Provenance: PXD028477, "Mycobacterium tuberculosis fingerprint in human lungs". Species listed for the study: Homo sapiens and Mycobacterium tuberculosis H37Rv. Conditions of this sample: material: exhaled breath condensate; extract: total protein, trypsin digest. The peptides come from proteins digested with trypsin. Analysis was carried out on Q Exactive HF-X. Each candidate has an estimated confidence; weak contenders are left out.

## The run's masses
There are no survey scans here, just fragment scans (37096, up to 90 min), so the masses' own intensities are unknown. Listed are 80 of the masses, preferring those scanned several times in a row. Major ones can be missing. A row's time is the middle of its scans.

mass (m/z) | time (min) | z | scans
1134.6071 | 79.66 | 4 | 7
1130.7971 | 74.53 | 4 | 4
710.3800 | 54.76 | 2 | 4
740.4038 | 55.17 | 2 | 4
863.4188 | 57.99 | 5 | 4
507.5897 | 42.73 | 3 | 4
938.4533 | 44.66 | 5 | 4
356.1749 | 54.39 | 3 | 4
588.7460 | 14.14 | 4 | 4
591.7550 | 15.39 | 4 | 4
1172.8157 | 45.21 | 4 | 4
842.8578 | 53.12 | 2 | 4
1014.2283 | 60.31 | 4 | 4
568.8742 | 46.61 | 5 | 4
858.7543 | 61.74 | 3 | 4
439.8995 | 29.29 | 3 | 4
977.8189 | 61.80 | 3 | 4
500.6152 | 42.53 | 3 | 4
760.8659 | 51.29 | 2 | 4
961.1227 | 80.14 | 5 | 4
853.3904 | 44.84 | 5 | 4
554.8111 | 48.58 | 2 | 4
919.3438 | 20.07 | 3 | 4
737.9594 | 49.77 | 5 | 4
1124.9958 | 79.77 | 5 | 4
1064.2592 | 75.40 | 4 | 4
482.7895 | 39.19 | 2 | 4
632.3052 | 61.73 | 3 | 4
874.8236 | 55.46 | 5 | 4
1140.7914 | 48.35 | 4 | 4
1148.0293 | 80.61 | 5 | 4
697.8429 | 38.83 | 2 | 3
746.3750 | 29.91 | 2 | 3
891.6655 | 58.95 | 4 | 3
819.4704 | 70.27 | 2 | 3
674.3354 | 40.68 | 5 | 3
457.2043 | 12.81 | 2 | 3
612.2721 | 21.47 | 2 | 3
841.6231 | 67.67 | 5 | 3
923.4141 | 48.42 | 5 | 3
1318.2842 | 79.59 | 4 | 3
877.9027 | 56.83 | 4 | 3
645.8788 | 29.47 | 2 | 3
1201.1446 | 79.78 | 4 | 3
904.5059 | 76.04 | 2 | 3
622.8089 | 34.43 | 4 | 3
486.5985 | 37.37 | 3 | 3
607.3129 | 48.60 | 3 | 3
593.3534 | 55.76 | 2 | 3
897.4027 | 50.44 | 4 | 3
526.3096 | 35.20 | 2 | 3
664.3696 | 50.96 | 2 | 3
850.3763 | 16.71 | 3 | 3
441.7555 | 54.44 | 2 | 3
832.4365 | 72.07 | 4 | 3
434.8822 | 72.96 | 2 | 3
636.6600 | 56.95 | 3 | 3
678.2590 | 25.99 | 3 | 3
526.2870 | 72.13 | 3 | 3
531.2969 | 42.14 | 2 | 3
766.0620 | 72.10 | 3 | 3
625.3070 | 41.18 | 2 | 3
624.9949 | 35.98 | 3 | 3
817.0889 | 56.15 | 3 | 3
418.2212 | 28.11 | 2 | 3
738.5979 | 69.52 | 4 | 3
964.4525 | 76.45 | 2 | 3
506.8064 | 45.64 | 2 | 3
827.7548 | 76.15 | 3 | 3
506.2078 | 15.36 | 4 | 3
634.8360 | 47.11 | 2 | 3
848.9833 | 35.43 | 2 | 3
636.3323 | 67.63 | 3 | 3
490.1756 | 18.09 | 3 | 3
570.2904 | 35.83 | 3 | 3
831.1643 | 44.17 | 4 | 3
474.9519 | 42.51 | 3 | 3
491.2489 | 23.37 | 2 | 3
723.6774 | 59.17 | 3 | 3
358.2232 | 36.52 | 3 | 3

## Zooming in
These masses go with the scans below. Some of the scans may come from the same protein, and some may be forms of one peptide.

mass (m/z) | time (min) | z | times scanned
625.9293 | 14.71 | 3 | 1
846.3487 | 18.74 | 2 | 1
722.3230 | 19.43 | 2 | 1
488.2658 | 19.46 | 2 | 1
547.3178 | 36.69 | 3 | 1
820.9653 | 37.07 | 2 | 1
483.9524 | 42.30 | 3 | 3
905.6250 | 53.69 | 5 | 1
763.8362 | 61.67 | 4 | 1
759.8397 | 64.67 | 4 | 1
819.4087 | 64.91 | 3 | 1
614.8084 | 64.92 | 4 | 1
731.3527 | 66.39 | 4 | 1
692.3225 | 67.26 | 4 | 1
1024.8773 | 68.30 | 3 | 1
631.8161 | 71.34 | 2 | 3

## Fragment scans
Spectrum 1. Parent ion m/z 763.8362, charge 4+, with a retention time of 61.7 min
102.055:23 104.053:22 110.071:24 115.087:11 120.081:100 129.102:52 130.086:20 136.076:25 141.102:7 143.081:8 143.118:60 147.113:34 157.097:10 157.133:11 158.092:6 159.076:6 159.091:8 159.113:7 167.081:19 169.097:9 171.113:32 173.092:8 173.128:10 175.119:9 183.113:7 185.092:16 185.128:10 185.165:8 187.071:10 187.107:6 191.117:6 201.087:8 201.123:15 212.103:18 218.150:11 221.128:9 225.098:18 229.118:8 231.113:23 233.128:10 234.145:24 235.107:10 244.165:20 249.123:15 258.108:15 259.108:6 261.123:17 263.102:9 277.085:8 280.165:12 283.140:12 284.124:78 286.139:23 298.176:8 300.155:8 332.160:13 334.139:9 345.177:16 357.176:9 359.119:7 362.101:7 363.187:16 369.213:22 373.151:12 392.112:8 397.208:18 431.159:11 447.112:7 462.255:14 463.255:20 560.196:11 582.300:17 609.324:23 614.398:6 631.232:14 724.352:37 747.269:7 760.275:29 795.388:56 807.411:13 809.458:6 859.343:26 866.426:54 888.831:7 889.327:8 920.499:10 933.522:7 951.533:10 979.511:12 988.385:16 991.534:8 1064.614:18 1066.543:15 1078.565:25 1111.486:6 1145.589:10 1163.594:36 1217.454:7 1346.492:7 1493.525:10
Peak labels: 147.113 (y1), 234.145 (y2), 363.187 (y3), 462.255 (y4), 609.324 (y5), 724.352 (y6), 795.388 (y7), 866.426 (y8), 979.511 (y9), 1066.543 (y10), 1163.594 (y11), 582.300 (y11²⁺), 225.098 (b2), 447.112 (b3), 560.196 (b4), 631.232 (b5), 760.275 (b6), 859.343 (b7), 988.385 (b8), 1217.454 (b10), 1346.492 (b11), 1493.525 (b12), 747.269 (b12²⁺), 888.831 (b15²⁺), 129.102 (y1-H2O), 130.086 (y1-NH3), 345.177 (y3-H2O), 173.092 (y3-H2O²⁺), 1145.589 (y11-H2O), 115.087 (int(AA-CO)), 141.102 (int(PA-CO)), 143.081 (int(AA)), 157.097 (int(PS-CO)), 157.133 (int(IA-CO)), 159.076 (int(AD-CO)), 167.081 (int(PS-H2O)), 169.097 (int(PA)), 173.128 (int(SL-CO)), 183.113 (int(SL-H2O)), 185.092 (int(PS)), 185.128 (int(IA)), 187.071 (int(AD)), 201.087 (int(AE)), 201.123 (int(SL)), 229.118 (int(EV)), 235.107 (int(DF-CO)), 258.108 (int(AAD)), 263.102 (int(DF)), 277.085 (int(EM(ox))), 280.165 (int(LPS-H2O)), 284.124 (int(PAD)), 298.176 (int(LPS)), 300.155 (int(AEV)), 334.139 (int(ADF)), 359.119 (int(END)), 369.213 (int(PSLA)), 392.112 (int(DEM(ox))), 397.208 (int(PADL)), 431.159 (int(M(ox)PAD)), 102.055 (imm(E)), 104.053 (imm(M)), 110.071 (imm(H)), 120.081 (imm(F)), 889.327 (b15²⁺+i)
Putative peptide: SHC(cys)IAEVENDEM(ox)PADLPSLAADFVESK
Conf.: 0.90
Other possibilities: nothing close
From: Albumin (ALB, P02768)

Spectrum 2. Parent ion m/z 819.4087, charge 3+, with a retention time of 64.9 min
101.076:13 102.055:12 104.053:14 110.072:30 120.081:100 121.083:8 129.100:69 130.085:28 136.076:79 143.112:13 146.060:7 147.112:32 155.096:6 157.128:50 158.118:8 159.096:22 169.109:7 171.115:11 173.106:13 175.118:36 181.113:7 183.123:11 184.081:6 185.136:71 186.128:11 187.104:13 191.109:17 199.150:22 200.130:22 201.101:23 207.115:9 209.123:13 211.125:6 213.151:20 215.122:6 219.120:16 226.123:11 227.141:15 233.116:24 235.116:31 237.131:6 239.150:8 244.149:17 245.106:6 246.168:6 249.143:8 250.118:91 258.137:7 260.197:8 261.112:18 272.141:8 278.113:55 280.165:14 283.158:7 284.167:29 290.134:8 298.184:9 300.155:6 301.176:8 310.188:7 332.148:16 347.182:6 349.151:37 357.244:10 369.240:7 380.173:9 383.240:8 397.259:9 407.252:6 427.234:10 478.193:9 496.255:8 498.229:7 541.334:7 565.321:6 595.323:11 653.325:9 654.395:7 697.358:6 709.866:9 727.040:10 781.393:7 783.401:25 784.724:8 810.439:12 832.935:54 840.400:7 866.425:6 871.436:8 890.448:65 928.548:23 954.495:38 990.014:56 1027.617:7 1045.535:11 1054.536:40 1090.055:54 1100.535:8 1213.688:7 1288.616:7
Peak labels: 175.118 (y1), 565.321 (y4), 653.325 (y10²⁺), 709.866 (y11²⁺), 783.401 (y12²⁺), 832.935 (y13²⁺), 890.448 (y14²⁺), 954.495 (y15²⁺), 990.014 (y16²⁺), 1054.536 (y17²⁺), 1090.055 (y18²⁺), 727.040 (y18³⁺), 781.393 (y19³⁺), 278.113 (b2), 349.151 (b3), 478.193 (b4), 840.400 (y6-NH3), 1288.616 (y10-NH3), 1045.535 (y17-H2O²⁺), 250.118 (a2), 102.055 (imm(E)), 104.053 (imm(M)), 120.081 (imm(F)), 136.076 (imm(Y)), 121.083 (imm(F)+i)
Putative peptide: NYAEAKDVFLGMFLYEYARR
Conf.: 0.99
Other possibilities: nothing close
From: Albumin (ALB, P02768)

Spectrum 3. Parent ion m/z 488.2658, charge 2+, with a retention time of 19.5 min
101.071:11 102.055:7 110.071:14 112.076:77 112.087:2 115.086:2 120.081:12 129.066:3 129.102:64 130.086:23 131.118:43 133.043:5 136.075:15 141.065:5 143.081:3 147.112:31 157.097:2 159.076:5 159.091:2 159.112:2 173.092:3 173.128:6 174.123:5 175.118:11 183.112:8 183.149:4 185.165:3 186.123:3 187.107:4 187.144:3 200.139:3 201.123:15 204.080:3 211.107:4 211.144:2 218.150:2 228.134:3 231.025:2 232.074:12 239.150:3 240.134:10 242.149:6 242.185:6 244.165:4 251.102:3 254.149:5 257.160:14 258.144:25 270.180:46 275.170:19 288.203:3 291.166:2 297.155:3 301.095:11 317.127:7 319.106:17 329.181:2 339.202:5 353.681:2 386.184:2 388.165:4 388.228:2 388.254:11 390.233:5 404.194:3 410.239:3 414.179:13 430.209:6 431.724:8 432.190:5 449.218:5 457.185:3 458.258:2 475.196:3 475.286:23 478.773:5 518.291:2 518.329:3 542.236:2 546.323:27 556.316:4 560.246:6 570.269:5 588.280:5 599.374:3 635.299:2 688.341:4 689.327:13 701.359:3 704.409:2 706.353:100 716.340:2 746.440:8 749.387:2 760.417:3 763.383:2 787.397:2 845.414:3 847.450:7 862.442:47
Peak labels: no assignments
Putative peptide: unidentified

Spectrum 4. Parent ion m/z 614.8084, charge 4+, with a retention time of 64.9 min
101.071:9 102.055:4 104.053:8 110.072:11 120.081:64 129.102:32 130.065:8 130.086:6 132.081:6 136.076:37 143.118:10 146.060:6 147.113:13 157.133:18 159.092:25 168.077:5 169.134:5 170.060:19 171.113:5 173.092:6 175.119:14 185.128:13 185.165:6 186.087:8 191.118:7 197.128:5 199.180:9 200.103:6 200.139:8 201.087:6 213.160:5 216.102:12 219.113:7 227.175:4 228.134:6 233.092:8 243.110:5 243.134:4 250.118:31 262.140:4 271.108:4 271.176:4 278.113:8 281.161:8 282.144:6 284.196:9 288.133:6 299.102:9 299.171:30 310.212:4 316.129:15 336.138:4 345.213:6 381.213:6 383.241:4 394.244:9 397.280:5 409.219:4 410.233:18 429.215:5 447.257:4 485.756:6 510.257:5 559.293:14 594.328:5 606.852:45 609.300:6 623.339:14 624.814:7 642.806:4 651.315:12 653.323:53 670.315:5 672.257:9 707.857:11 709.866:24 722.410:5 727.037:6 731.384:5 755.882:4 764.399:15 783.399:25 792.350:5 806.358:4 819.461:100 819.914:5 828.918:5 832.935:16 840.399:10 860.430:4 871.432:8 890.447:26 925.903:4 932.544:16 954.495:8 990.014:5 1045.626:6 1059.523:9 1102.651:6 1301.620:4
The same neutral mass as scan 2, at another charge and at about the same time. Shared peaks include that scan's y10²⁺, y11²⁺, y12²⁺, y13²⁺, y14²⁺, y15²⁺, y16²⁺ and y18³⁺.
Peak labels: 175.119 (y1), 429.215 (y6²⁺), 485.756 (y7²⁺), 559.293 (y8²⁺), 624.814 (y9²⁺), 653.323 (y10²⁺), 709.866 (y11²⁺), 783.399 (y12²⁺), 832.935 (y13²⁺), 890.447 (y14²⁺), 954.495 (y15²⁺), 990.014 (y16²⁺), 727.037 (y18³⁺), 278.113 (b2), 792.350 (b7), 670.315 (b12²⁺), 840.399 (y6-NH3), 250.118 (a2), 336.138 (int(GMF)), 102.055 (imm(E)), 104.053 (imm(M)), 120.081 (imm(F)), 136.076 (imm(Y))
Putative peptide: NYAEAKDVFLGMFLYEYARR
Conf.: 0.99
Other possibilities: nothing close
From: Albumin (ALB, P02768)

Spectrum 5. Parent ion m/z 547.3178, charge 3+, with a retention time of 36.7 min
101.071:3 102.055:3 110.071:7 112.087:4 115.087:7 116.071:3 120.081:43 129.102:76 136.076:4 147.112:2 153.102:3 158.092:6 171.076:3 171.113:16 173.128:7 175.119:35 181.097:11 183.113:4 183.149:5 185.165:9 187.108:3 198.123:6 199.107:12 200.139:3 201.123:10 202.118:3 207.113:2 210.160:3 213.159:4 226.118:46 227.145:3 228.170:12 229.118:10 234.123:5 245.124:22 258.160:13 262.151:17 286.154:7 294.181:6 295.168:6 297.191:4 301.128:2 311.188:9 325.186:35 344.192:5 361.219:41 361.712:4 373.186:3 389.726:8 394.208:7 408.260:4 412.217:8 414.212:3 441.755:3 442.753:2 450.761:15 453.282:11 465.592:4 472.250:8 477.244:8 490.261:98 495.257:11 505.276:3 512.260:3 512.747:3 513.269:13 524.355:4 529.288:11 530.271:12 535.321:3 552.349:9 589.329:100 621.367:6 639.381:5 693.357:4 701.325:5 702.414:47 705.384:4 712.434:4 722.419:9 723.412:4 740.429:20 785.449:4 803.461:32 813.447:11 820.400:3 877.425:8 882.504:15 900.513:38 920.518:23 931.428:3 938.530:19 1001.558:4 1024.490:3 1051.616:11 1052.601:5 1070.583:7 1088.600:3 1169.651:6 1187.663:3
Peak labels: 175.119 (y1), 262.151 (y2), 361.219 (y3), 490.261 (y4), 589.329 (y5), 295.168 (y5²⁺), 702.414 (y6), 803.461 (y7), 900.513 (y8), 450.761 (y8²⁺), 1001.558 (y9), 1088.600 (y10), 1187.663 (y11), 228.170 (b2), 453.282 (b4), 227.145 (b4²⁺), 552.349 (b5), 639.381 (b6), 740.429 (b7), 938.530 (b9), 1051.616 (b10), 158.092 (y1-NH3), 245.124 (y2-NH3), 344.192 (y3-NH3), 472.250 (y4-H2O), 785.449 (y7-H2O), 882.504 (y8-H2O), 441.755 (y8-H2O²⁺), 1070.583 (y10-H2O), 1169.651 (y11-H2O), 210.160 (b2-H2O), 535.321 (b5-NH3), 621.367 (b6-H2O), 311.188 (b6-H2O²⁺), 722.419 (b7-H2O), 361.712 (b7-H2O²⁺), 920.518 (b9-H2O), 524.355 (a5), 712.434 (a7), 171.113 (int(TP-CO)), 181.097 (int(TP-H2O)), 185.165 (int(LV-CO)), 187.108 (int(VS)), 198.123 (int(PQ-CO)), 199.107 (int(TP)), 201.123 (int(VE-CO)), 213.159 (int(LV)), 226.118 (int(PQ)), 229.118 (int(VE)), 325.186 (int(VPQ)), 412.217 (int(PQVS)), 513.269 (int(PQVST)), 101.071 (imm(Q)), 102.055 (imm(E)), 112.087 (imm(R-NH3))
Putative peptide: KVPQVSTPTLVEVSR
Conf.: 0.99
Other possibilities: nothing close
From: Albumin (ALB, P02768)
Looks chimeric with: LYHSEAFTVNFGDTEEAKK/4 at m/z 547.26, with 147.112 (y1), 414.212 (b3), 701.325 (b6), 820.400 (y7), 877.425 (y8), 1024.490 (y9)

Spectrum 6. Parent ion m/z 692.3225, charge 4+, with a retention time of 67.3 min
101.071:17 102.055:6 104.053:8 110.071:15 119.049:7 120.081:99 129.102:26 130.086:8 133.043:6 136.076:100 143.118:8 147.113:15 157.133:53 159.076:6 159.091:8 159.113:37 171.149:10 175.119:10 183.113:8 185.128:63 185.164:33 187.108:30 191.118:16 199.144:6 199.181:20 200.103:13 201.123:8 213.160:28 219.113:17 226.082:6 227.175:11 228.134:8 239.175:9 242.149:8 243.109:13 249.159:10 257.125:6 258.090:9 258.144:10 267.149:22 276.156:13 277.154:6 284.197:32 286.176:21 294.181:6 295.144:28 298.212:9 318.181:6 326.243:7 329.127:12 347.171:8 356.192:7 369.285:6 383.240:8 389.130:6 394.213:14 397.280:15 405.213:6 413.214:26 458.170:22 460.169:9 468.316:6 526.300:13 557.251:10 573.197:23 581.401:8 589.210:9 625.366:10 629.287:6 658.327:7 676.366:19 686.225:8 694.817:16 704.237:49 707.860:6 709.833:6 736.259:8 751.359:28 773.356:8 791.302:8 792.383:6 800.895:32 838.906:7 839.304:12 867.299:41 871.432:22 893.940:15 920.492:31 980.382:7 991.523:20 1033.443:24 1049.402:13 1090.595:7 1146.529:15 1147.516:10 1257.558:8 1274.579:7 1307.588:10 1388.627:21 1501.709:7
Peak labels: 147.113 (y1), 276.156 (y2), 413.214 (y3), 526.300 (y4), 625.366 (y5), 1033.443 (y6), 1146.529 (y7), 1274.579 (y8), 1388.627 (y9), 694.817 (y9²⁺), 1501.709 (y10), 751.359 (y10²⁺), 800.895 (y11²⁺), 893.940 (y13²⁺), 389.130 (b3), 460.169 (b4), 589.210 (b5), 704.237 (b6), 867.299 (b7), 980.382 (b8), 129.102 (y1-H2O), 130.086 (y1-NH3), 258.144 (y2-H2O), 1257.558 (y8-NH3), 629.287 (y8-NH3²⁺), 792.383 (y11-NH3²⁺), 686.225 (b6-H2O), 1049.402 (b9-H2O), 839.304 (a7), 286.176 (int(SVV)), 329.127 (int(PC(cam)A)), 356.192 (int(LNQ)), 458.170 (int(PC(cam)AE)), 573.197 (int(PC(cam)AED)), 736.259 (int(PC(cam)AEDY)), 101.071 (imm(Q)), 102.055 (imm(E)), 104.053 (imm(M)), 110.071 (imm(H)), 133.043 (imm(C(cam))), 136.076 (imm(Y))
Putative peptide: MPC(cam)AEDYLSVVLNQLC(gsh)VLHEK
Conf.: 0.90
Other possibilities: nothing close
From: Albumin (ALB, P02768)

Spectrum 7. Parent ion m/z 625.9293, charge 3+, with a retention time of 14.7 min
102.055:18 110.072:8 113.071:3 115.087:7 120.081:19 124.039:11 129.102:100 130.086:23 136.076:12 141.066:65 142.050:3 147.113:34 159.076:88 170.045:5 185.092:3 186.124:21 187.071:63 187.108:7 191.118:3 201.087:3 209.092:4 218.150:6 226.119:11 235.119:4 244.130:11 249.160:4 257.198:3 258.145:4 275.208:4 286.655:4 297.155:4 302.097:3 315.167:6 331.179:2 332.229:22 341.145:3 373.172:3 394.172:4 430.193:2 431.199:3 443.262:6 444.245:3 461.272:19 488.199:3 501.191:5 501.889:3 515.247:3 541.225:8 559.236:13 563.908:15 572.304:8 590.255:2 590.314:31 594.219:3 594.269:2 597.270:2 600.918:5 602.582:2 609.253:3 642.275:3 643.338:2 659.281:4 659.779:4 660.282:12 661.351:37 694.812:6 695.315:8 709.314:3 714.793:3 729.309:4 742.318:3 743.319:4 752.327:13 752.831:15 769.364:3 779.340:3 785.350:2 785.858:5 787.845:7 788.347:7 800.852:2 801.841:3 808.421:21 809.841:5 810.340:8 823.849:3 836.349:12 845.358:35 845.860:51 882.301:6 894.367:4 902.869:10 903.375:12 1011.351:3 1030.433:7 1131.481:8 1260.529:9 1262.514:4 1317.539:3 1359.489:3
Peak labels: 147.113 (y1), 275.208 (y2), 332.229 (y3), 461.272 (y4), 590.314 (y5), 661.351 (y6), 331.179 (y6²⁺), 808.421 (y7), 1317.539 (y9), 659.281 (y9²⁺), 787.845 (y11²⁺), 845.358 (y12²⁺), 563.908 (y12³⁺), 902.869 (y13²⁺), 187.071 (b2), 302.097 (b3), 430.193 (b4), 559.236 (b5), 660.282 (b6), 129.102 (y1-H2O), 130.086 (y1-NH3), 257.198 (y2-H2O), 443.262 (y4-H2O), 444.245 (y4-NH3), 572.304 (y5-H2O), 286.655 (y5-H2O²⁺), 643.338 (y6-H2O), 714.793 (y10-H2O²⁺), 836.349 (y12-H2O²⁺), 541.225 (b5-H2O), 642.275 (b6-H2O), 159.076 (a2), 186.124 (int(GK)), 201.087 (int(AE)), 244.130 (int(DK)), 258.145 (int(KE)), 297.155 (int(EGK-H2O)), 315.167 (int(EGK)), 373.172 (int(DKE)), 488.199 (int(DDKE)), 102.055 (imm(E)), 120.081 (imm(F)), 659.779 (y9²⁺+i), 788.347 (y11²⁺+i), 845.860 (y12²⁺+i), 903.375 (y13²⁺+i)
Putative peptide: ADDKETC(gsh)FAEEGKK
Conf.: 0.90
Other possibilities: nothing close
From: Albumin (ALB, P02768)

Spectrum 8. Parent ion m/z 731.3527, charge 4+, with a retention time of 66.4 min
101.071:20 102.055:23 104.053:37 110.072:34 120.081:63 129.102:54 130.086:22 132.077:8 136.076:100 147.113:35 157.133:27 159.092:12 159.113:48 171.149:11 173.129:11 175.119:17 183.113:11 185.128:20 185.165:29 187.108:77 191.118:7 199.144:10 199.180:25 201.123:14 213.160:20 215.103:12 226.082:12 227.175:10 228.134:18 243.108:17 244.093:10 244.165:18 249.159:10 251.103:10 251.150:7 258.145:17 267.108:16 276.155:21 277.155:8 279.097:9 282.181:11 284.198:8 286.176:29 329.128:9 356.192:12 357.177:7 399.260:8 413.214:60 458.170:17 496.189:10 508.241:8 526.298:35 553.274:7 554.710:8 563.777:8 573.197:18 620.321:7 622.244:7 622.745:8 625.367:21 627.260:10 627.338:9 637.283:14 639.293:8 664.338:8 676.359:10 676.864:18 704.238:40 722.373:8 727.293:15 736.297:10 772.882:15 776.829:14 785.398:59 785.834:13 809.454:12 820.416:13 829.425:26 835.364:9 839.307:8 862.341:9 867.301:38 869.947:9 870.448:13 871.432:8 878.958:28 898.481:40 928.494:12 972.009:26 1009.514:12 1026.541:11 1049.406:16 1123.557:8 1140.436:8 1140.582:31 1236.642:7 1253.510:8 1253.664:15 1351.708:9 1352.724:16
Compared with scan 6, the neutral mass is about 156.12 Da heavier. Shared peaks include that scan's y1, y2, y3, y4 and y5.
Peak labels: 147.113 (y1), 276.155 (y2), 413.214 (y3), 526.298 (y4), 625.367 (y5), 785.398 (y6), 898.481 (y7), 1026.541 (y8), 1140.582 (y9), 1253.664 (y10), 627.338 (y10²⁺), 1352.724 (y11), 129.102 (y1-H2O), 130.086 (y1-NH3), 258.145 (y2-H2O), 1009.514 (y8-NH3), 1123.557 (y9-NH3), 1236.642 (y10-NH3), 286.176 (int(SVV)), 356.192 (int(LNQ)), 399.260 (int(LSVV)), 101.071 (imm(Q)), 102.055 (imm(E)), 104.053 (imm(M)), 110.072 (imm(H)), 136.076 (imm(Y))
Putative peptide: RMPC(gsh)AEDYLSVVLNQLC(cam)VLHEK
Conf.: 0.75
Other possibilities: another sequence or form 0.25
From: Albumin (ALB, P02768), if the peptide is right

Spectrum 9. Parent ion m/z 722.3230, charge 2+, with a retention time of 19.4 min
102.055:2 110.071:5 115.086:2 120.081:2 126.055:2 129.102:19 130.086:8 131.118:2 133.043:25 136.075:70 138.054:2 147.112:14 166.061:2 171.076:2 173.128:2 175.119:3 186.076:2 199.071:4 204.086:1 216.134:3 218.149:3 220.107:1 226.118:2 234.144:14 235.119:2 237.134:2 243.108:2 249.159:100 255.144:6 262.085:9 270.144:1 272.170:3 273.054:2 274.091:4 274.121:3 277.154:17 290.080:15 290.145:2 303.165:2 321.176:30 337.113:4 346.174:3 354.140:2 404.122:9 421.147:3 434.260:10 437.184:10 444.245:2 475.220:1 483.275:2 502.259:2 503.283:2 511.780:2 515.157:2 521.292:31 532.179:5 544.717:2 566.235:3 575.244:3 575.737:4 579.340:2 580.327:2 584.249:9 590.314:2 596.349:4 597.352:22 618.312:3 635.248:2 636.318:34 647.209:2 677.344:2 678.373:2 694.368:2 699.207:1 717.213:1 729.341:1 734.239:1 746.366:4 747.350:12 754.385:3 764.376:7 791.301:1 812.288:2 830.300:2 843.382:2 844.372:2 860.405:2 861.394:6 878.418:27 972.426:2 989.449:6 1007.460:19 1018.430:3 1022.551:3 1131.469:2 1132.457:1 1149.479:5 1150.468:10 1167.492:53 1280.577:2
Peak labels: 147.112 (y1), 234.144 (y2), 321.176 (y3), 434.260 (y4), 521.292 (y5), 636.318 (y6), 764.376 (y7), 878.418 (y8), 1007.460 (y9), 1167.492 (y10), 584.249 (y10²⁺), 1280.577 (y11), 277.154 (b2), 437.184 (b3), 129.102 (y1-H2O), 130.086 (y1-NH3), 216.134 (y2-H2O), 303.165 (y3-H2O), 503.283 (y5-H2O), 618.312 (y6-H2O), 746.366 (y7-H2O), 747.350 (y7-NH3), 860.405 (y8-H2O), 861.394 (y8-NH3), 989.449 (y9-H2O), 1149.479 (y10-H2O), 1150.468 (y10-NH3), 575.244 (y10-H2O²⁺), 575.737 (y10-NH3²⁺), 791.301 (b6-NH3), 249.159 (a2), 243.108 (int(NQ)), 262.085 (int(C(cam)E-CO)), 274.121 (int(IC(cam))), 290.080 (int(C(cam)E)), 404.122 (int(C(cam)EN)), 532.179 (int(C(cam)ENQ)), 102.055 (imm(E)), 133.043 (imm(C(cam))), 136.075 (imm(Y))
Putative peptide: YIC(cam)ENQDSISSK
Conf.: 0.99
Other possibilities: nothing close
From: Albumin (ALB, P02768)

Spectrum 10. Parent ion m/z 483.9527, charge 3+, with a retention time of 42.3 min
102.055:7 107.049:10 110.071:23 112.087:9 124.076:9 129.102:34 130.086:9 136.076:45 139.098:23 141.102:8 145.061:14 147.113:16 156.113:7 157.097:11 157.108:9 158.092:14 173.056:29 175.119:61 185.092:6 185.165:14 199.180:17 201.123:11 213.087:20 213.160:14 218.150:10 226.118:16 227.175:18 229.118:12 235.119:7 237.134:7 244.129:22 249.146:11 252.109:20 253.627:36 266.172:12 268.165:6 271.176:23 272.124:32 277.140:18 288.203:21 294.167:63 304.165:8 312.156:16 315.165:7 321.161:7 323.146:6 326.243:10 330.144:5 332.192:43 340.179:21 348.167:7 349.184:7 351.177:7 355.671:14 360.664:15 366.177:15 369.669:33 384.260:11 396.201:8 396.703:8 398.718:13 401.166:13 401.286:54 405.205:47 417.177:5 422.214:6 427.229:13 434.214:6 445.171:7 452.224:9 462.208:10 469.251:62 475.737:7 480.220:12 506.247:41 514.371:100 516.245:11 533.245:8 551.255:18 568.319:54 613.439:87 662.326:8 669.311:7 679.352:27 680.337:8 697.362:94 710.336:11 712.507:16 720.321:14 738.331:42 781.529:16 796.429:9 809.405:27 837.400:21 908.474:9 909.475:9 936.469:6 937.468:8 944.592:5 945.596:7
Peak labels: 175.119 (y1), 288.203 (y2), 401.286 (y3), 514.371 (y4), 613.439 (y5), 712.507 (y6), 781.529 (y7), 944.592 (y8), 294.167 (b2), 506.247 (b4), 253.627 (b4²⁺), 669.311 (b5), 738.331 (b6), 369.669 (b6²⁺), 837.400 (b7), 936.469 (b8), 157.108 (y1-H2O), 158.092 (y1-NH3), 271.176 (y2-NH3), 384.260 (y3-NH3), 277.140 (b2-NH3), 720.321 (b6-H2O), 360.664 (b6-H2O²⁺), 266.172 (a2), 710.336 (a6), 809.405 (a7), 908.474 (a8), 185.092 (int(PD-CO)), 185.165 (int(VL-CO)), 199.180 (int(LL-CO)), 213.087 (int(PD)), 213.160 (int(VL)), 227.175 (int(LL)), 235.119 (int(HP)), 268.165 (int(S(-h2o)VV)), 326.243 (int(VLL)), 445.171 (int(PDYS(-h2o))), 110.071 (imm(H)), 112.087 (imm(R-NH3)), 136.076 (imm(Y)), 909.475 (a8+i)
Putative peptide: RHPDYS(-h2o)VVLLLR
Conf.: 0.90
Other possibilities: nothing close
From: Albumin (ALB, P02768)

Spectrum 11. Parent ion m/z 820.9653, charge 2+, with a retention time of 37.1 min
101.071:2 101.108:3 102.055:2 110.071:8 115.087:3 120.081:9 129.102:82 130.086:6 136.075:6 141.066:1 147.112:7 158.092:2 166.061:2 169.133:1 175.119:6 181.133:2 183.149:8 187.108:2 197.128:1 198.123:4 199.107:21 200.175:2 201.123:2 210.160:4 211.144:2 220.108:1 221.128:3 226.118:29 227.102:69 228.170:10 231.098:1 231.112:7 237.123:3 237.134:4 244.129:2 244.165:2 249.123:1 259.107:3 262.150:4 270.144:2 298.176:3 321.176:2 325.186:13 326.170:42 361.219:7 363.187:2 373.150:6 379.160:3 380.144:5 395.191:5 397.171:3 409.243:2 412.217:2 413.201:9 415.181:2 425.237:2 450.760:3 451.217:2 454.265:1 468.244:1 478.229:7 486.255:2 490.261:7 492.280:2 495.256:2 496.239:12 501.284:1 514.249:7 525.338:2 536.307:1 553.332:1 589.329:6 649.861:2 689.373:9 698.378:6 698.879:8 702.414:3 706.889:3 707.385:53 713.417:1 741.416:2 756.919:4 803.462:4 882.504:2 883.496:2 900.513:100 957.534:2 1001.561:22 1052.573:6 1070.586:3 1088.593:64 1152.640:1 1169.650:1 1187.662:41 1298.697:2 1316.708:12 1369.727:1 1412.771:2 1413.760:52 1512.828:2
Compared with scan 5, the neutral mass is about 0.98 Da heavier. The peaks in common include that scan's y5, y6, y7, y8, y8²⁺, y9, y10 and y11. Moved by the same mass: scan 5's b4 to 454.265, b5 to 553.332, b7 to 741.416.
Peak labels: 175.119 (y1), 262.150 (y2), 361.219 (y3), 490.261 (y4), 589.329 (y5), 702.414 (y6), 803.462 (y7), 900.513 (y8), 450.760 (y8²⁺), 1001.561 (y9), 501.284 (y9²⁺), 1088.593 (y10), 1187.662 (y11), 1316.708 (y12), 1413.760 (y13), 707.385 (y13²⁺), 1512.828 (y14), 756.919 (y14²⁺), 228.170 (b2), 454.265 (b4), 553.332 (b5), 741.416 (b7), 158.092 (y1-NH3), 882.504 (y8-H2O), 492.280 (y9-H2O²⁺), 1070.586 (y10-H2O), 1169.650 (y11-H2O), 1298.697 (y12-H2O), 698.378 (y13-H2O²⁺), 210.160 (b2-H2O), 211.144 (b2-NH3), 536.307 (b5-NH3), 101.108 (a1), 200.175 (a2), 525.338 (a5), 713.417 (a7), 169.133 (int(VP-CO)), 187.108 (int(VS)), 197.128 (int(VP)), 199.107 (int(TP)), 227.102 (int(PQ(deam))), 326.170 (int(VPQ(deam))), 413.201 (int(PQ(deam)VS)), 425.237 (int(VPQ(deam)V)), 514.249 (int(PQ(deam)VST)), 102.055 (imm(E)), 698.879 (y13-H2O²⁺+i)
Putative peptide: KVPQ(deam)VSTPTLVEVSR
Conf.: 0.99
Other possibilities: nothing close
From: Albumin (ALB, P02768)

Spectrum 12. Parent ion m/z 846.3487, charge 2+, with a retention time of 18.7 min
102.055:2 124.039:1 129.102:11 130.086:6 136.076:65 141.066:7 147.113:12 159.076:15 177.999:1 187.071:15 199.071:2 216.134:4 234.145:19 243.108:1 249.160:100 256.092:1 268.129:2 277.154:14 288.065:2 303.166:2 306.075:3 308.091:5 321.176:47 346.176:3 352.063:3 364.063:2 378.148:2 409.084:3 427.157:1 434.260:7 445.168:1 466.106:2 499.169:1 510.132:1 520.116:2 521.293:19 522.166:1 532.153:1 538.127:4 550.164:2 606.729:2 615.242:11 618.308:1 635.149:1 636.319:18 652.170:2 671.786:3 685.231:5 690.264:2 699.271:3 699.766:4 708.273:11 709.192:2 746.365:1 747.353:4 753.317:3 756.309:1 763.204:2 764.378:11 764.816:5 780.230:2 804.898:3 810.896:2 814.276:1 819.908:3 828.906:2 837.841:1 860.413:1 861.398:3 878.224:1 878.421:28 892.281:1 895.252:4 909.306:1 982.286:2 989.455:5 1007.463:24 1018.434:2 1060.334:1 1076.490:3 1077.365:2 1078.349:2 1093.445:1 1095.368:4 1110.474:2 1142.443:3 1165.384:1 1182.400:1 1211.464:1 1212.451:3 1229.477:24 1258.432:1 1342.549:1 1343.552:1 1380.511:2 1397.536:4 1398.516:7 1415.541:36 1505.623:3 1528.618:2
Relative to scan 9, this peptide measures about 248.05 Da heavier. The peaks in common include scan 9's y2, y3, y4, y5, y6, y7, y8 and y9. Moved by the same mass, divided by the ion's charge: scan 9's b3 to 685.231, y10 to 1415.541, y10²⁺ to 708.273, y11 to 1528.618.
Peak labels: 147.113 (y1), 234.145 (y2), 321.176 (y3), 434.260 (y4), 521.293 (y5), 636.319 (y6), 764.378 (y7), 878.421 (y8), 1007.463 (y9), 1415.541 (y10), 708.273 (y10²⁺), 1528.618 (y11), 764.816 (y11²⁺), 277.154 (b2), 685.231 (b3), 814.276 (b4), 1258.432 (b8), 129.102 (y1-H2O), 130.086 (y1-NH3), 216.134 (y2-H2O), 303.166 (y3-H2O), 618.308 (y6-H2O), 746.365 (y7-H2O), 747.353 (y7-NH3), 860.413 (y8-H2O), 861.398 (y8-NH3), 989.455 (y9-H2O), 1397.536 (y10-H2O), 1398.516 (y10-NH3), 699.271 (y10-H2O²⁺), 699.766 (y10-NH3²⁺), 756.309 (y11-NH3²⁺), 249.160 (a2), 837.841 (precursor-NH3²⁺), 243.108 (int(NQ)), 445.168 (int(NQDS)), 510.132 (int(C(gsh)E-CO)), 520.116 (int(C(gsh)E-H2O)), 522.166 (int(IC(gsh))), 538.127 (int(C(gsh)E)), 652.170 (int(C(gsh)EN)), 780.230 (int(C(gsh)ENQ)), 102.055 (imm(E)), 136.076 (imm(Y))
Putative peptide: YIC(gsh)ENQDSISSK
Conf.: 0.90
Other possibilities: nothing close
From: Albumin (ALB, P02768)

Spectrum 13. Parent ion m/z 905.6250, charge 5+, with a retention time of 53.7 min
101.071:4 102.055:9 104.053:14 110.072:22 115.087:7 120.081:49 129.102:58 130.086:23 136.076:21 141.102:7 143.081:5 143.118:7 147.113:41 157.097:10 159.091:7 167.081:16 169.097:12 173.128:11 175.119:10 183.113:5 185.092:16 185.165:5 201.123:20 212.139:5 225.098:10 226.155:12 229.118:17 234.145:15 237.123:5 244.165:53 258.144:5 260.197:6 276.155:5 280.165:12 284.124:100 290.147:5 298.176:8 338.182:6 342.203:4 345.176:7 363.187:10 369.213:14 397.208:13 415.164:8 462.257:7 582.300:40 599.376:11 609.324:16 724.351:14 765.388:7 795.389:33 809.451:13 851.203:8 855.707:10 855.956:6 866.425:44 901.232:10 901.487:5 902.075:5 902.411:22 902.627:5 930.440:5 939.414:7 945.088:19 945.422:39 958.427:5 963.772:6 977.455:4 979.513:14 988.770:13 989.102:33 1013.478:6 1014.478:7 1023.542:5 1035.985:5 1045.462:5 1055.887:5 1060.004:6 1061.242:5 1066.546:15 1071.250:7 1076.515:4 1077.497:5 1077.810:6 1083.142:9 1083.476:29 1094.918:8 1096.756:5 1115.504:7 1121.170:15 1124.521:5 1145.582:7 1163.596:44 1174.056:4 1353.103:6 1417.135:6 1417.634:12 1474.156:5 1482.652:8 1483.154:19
Peak labels: 147.113 (y1), 234.145 (y2), 363.187 (y3), 462.257 (y4), 609.324 (y5), 724.351 (y6), 795.389 (y7), 866.425 (y8), 979.513 (y9), 1066.546 (y10), 1163.596 (y11), 582.300 (y11²⁺), 1060.004 (b17²⁺), 1124.521 (b18²⁺), 1174.056 (b19²⁺), 1353.103 (b22²⁺), 902.411 (b22³⁺), 1417.634 (b23²⁺), 945.422 (b23³⁺), 1483.154 (b24²⁺), 989.102 (b24³⁺), 1083.476 (b27³⁺), 1121.170 (b28³⁺), 129.102 (y1-H2O), 130.086 (y1-NH3), 345.176 (y3-H2O), 1145.582 (y11-H2O), 1115.504 (b18-H2O²⁺), 1474.156 (b24-H2O²⁺), 115.087 (int(AA-CO)), 141.102 (int(PA-CO)), 143.081 (int(AA)), 157.097 (int(PS-CO)), 167.081 (int(PS-H2O)), 169.097 (int(PA)), 173.128 (int(SL-CO)), 183.113 (int(SL-H2O)), 185.092 (int(PS)), 201.123 (int(SL)), 225.098 (int(SH)), 226.155 (int(KP)), 229.118 (int(EV)), 258.144 (int(EK)), 280.165 (int(LPS-H2O)), 284.124 (int(PAD)), 298.176 (int(LPS)), 369.213 (int(PSLA)), 397.208 (int(PADL)), 415.164 (int(MPAD)), 102.055 (imm(E)), 104.053 (imm(M)), 110.072 (imm(H)), 120.081 (imm(F))
Putative peptide: LKEC(cam)C(cam)EKPLLEKSHC(cam)IAEVENDEMPADLPSLAADFVESK with a sodium ion in place of a proton (+21.982 Da) (unlocalised)
Conf.: 0.40
Other possibilities: another sequence or form 0.60
From: Albumin (ALB, P02768), if the peptide is right

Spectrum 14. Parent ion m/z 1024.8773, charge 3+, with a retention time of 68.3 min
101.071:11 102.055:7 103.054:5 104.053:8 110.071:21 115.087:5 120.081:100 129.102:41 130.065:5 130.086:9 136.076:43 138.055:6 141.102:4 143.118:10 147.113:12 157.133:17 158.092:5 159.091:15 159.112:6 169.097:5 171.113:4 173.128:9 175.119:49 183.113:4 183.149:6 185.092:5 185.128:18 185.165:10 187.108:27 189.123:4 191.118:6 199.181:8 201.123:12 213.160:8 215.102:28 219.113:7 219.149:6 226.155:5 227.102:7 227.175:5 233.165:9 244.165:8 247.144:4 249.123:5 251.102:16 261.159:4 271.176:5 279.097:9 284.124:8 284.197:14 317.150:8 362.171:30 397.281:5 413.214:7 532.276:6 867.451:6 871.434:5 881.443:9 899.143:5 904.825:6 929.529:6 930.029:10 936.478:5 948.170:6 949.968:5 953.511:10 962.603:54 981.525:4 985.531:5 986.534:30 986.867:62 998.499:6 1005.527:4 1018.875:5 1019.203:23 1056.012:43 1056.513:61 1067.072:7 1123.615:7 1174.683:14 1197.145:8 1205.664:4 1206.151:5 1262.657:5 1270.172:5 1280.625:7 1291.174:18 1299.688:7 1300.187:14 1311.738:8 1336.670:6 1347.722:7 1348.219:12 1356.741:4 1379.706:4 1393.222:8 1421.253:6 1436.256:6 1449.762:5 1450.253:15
Peak labels: 175.119 (y1), 962.603 (y8), 1174.683 (y10), 1311.738 (y11), 929.529 (y15²⁺), 1205.664 (y19²⁺), 1299.688 (y21²⁺), 953.511 (y23³⁺), 986.534 (y24³⁺), 215.102 (b2), 362.171 (b3), 532.276 (b5), 881.443 (b14²⁺), 949.968 (b15²⁺), 998.499 (b16²⁺), 1056.012 (b17²⁺), 1336.670 (b22²⁺), 1393.222 (b23²⁺), 1449.762 (b24²⁺), 158.092 (y1-NH3), 271.176 (y2-NH3), 985.531 (y16-NH3²⁺), 1067.072 (y17-NH3²⁺), 1123.615 (y18-NH3²⁺), 1197.145 (y19-NH3²⁺), 1262.657 (y20-NH3²⁺), 1291.174 (y21-NH3²⁺), 1347.722 (y22-NH3²⁺), 1421.253 (y23-NH3²⁺), 187.108 (a2), 1018.875 (precursor-H2O³⁺), 1019.203 (precursor-NH3³⁺), 143.118 (int(LG-CO)), 171.113 (int(LG)), 185.165 (int(VL-CO)), 199.181 (int(LL-CO)), 213.160 (int(VL)), 219.149 (int(VF-CO)), 227.175 (int(LL)), 233.165 (int(FL-CO)), 247.144 (int(VF)), 251.102 (int(YS)), 261.159 (int(FL)), 279.097 (int(DY)), 102.055 (imm(E)), 104.053 (imm(M)), 110.071 (imm(H)), 120.081 (imm(F)), 136.076 (imm(Y)), 930.029 (y15²⁺+i), 986.867 (y24³⁺+i), 1056.513 (b17²⁺+i), 1300.187 (y21²⁺+i), 1348.219 (y22-NH3²⁺+i), 1450.253 (b24²⁺+i)
Putative peptide: DVFLGMFLYEYARRHPDYSVVLLLR
Conf.: 0.99
Other possibilities: nothing close
From: Albumin (ALB, P02768)

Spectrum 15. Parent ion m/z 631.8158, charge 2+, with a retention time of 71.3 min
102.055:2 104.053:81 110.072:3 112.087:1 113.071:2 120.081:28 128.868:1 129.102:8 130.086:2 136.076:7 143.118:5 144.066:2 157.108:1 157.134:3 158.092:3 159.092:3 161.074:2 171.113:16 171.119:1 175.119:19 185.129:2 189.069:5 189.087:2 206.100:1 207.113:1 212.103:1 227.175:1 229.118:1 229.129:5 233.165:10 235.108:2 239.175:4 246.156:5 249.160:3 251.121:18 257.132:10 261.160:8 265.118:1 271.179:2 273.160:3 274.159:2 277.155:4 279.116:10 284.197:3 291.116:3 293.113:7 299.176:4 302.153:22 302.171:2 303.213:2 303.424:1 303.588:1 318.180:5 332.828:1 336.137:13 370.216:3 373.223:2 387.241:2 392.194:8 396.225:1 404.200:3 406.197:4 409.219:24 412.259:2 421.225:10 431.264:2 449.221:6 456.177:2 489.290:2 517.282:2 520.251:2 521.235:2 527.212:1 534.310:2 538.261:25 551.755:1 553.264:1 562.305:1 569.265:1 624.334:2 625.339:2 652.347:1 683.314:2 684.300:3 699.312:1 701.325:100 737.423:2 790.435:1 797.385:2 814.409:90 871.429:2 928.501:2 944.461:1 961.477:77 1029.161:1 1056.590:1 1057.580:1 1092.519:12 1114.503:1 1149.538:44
Peak labels: 175.119 (y1), 246.156 (y2), 409.219 (y3), 538.261 (y4), 701.325 (y5), 814.409 (y6), 961.477 (y7), 1092.519 (y8), 1149.538 (y9), 171.113 (b2), 302.153 (b3), 449.221 (b4), 562.305 (b5), 157.108 (y1-H2O), 158.092 (y1-NH3), 229.129 (y2-NH3), 392.194 (y3-NH3), 520.251 (y4-H2O), 521.235 (y4-NH3), 683.314 (y5-H2O), 684.300 (y5-NH3), 797.385 (y6-NH3), 143.118 (a2), 274.159 (a3), 421.225 (a4), 534.310 (a5), 161.074 (int(GM-CO)), 189.069 (int(GM)), 207.113 (int(YA-CO)), 233.165 (int(FL-CO)), 235.108 (int(YA)), 249.160 (int(LY-CO)), 251.121 (int(MF-CO)), 261.160 (int(FL)), 265.118 (int(YE-CO)), 277.155 (int(LY)), 279.116 (int(MF)), 293.113 (int(YE)), 336.137 (int(GMF)), 406.197 (int(LYE)), 456.177 (int(YEY)), 527.212 (int(YEYA)), 553.264 (int(FLYE)), 102.055 (imm(E)), 104.053 (imm(M)), 112.087 (imm(R-NH3)), 120.081 (imm(F)), 136.076 (imm(Y))
Putative peptide: LGMFLYEYAR
Conf.: 0.99
Other possibilities: nothing close
From: Albumin (ALB, P02768)

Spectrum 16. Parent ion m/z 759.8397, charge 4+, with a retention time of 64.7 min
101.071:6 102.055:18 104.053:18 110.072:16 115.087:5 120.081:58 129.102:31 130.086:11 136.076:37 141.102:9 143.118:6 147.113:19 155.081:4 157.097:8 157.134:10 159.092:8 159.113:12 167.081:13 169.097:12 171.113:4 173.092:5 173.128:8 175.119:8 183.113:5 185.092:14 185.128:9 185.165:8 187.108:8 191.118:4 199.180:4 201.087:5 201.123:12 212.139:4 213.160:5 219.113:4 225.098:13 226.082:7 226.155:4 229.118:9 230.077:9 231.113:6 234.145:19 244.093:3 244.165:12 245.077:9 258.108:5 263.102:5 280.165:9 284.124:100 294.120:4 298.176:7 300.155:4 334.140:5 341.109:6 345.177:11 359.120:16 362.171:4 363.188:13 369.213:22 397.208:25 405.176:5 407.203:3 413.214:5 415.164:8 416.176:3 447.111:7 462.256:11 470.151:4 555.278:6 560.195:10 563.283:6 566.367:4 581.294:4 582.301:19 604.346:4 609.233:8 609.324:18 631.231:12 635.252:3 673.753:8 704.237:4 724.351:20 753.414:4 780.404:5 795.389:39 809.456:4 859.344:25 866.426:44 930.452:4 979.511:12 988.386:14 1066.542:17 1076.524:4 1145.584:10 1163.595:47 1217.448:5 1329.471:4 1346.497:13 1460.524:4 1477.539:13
Relative to scan 1, this peptide measures about 15.99 Da lighter. The peaks in common include that scan's y5, y6, y7, y8, y9, y10, y11 and y11²⁺. Shifted by that mass: scan 1's b12 to 1477.539.
Peak labels: 147.113 (y1), 234.145 (y2), 363.188 (y3), 462.256 (y4), 609.324 (y5), 724.351 (y6), 795.389 (y7), 866.426 (y8), 979.511 (y9), 1066.542 (y10), 1163.595 (y11), 582.301 (y11²⁺), 780.404 (y15²⁺), 225.098 (b2), 447.111 (b3), 560.195 (b4), 631.231 (b5), 859.344 (b7), 988.386 (b8), 1217.448 (b10), 609.233 (b10²⁺), 1346.497 (b11), 673.753 (b11²⁺), 1477.539 (b12), 129.102 (y1-H2O), 130.086 (y1-NH3), 345.177 (y3-H2O), 173.092 (y3-H2O²⁺), 1145.584 (y11-H2O), 1329.471 (b11-NH3), 1460.524 (b12-NH3), 141.102 (int(PA-CO)), 157.097 (int(PS-CO)), 157.134 (int(IA-CO)), 167.081 (int(PS-H2O)), 169.097 (int(PA)), 173.128 (int(SL-CO)), 183.113 (int(SL-H2O)), 185.092 (int(PS)), 185.128 (int(IA)), 201.087 (int(AE)), 201.123 (int(SL)), 226.082 (int(EN-H2O)), 229.118 (int(EV)), 230.077 (int(ND)), 244.093 (int(EN)), 245.077 (int(DE)), 258.108 (int(AAD)), 263.102 (int(DF)), 280.165 (int(LPS-H2O)), 284.124 (int(PAD)), 298.176 (int(LPS)), 300.155 (int(AEV)), 334.140 (int(ADF)), 341.109 (int(END-H2O)), 359.120 (int(END)), 362.171 (int(DFV)), 369.213 (int(PSLA)), 397.208 (int(PADL)), 405.176 (int(AADF)), 415.164 (int(MPAD)), 555.278 (int(PSLAAD)), 581.294 (int(PADLPS)), 102.055 (imm(E)), 104.053 (imm(M)), 110.072 (imm(H)), 120.081 (imm(F))
Putative peptide: SHC(cys)IAEVENDEMPADLPSLAADFVESK
Conf.: 0.90
Other possibilities: nothing close
From: Albumin (ALB, P02768)

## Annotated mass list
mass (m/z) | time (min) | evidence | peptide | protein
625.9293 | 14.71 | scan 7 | ADDKETC(gsh)FAEEGKK | ALB
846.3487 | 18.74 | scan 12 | YIC(gsh)ENQDSISSK | ALB
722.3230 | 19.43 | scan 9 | YIC(cam)ENQDSISSK | ALB
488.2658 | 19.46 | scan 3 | unknown | -
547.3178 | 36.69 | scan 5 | KVPQVSTPTLVEVSR | ALB
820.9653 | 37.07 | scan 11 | KVPQ(deam)VSTPTLVEVSR | ALB
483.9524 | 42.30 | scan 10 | RHPDYS(-h2o)VVLLLR | ALB
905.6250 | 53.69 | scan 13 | LKEC(cam)C(cam)EKPLLEKSHC(cam)IAEVENDEMPADLPSLAADFVESK plus a sodium ion in place of a proton (+21.982 Da), site not determined (only a guess) | ALB, if the peptide is right
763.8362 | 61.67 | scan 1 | SHC(cys)IAEVENDEM(ox)PADLPSLAADFVESK | ALB
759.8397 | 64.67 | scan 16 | SHC(cys)IAEVENDEMPADLPSLAADFVESK | ALB
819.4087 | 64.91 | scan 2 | NYAEAKDVFLGMFLYEYARR | ALB
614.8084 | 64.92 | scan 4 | NYAEAKDVFLGMFLYEYARR | ALB
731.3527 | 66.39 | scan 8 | RMPC(gsh)AEDYLSVVLNQLC(cam)VLHEK (uncertain) | ALB, if the peptide is right
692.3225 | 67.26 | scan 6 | MPC(cam)AEDYLSVVLNQLC(gsh)VLHEK | ALB
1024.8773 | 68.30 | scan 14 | DVFLGMFLYEYARRHPDYSVVLLLR | ALB
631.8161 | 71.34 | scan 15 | LGMFLYEYAR | ALB

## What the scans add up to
- Scans 1, 2, 4, 5, 6, 7, 9, 10, 11, 12, 14, 15 and 16: 9 peptides of Albumin (ALB, P02768). These scans cover residues 287-298, 311-337, 342-372, 438-452, 470-490 and 585-598 of its 609 residues. Scans 8 and 13 may belong here too.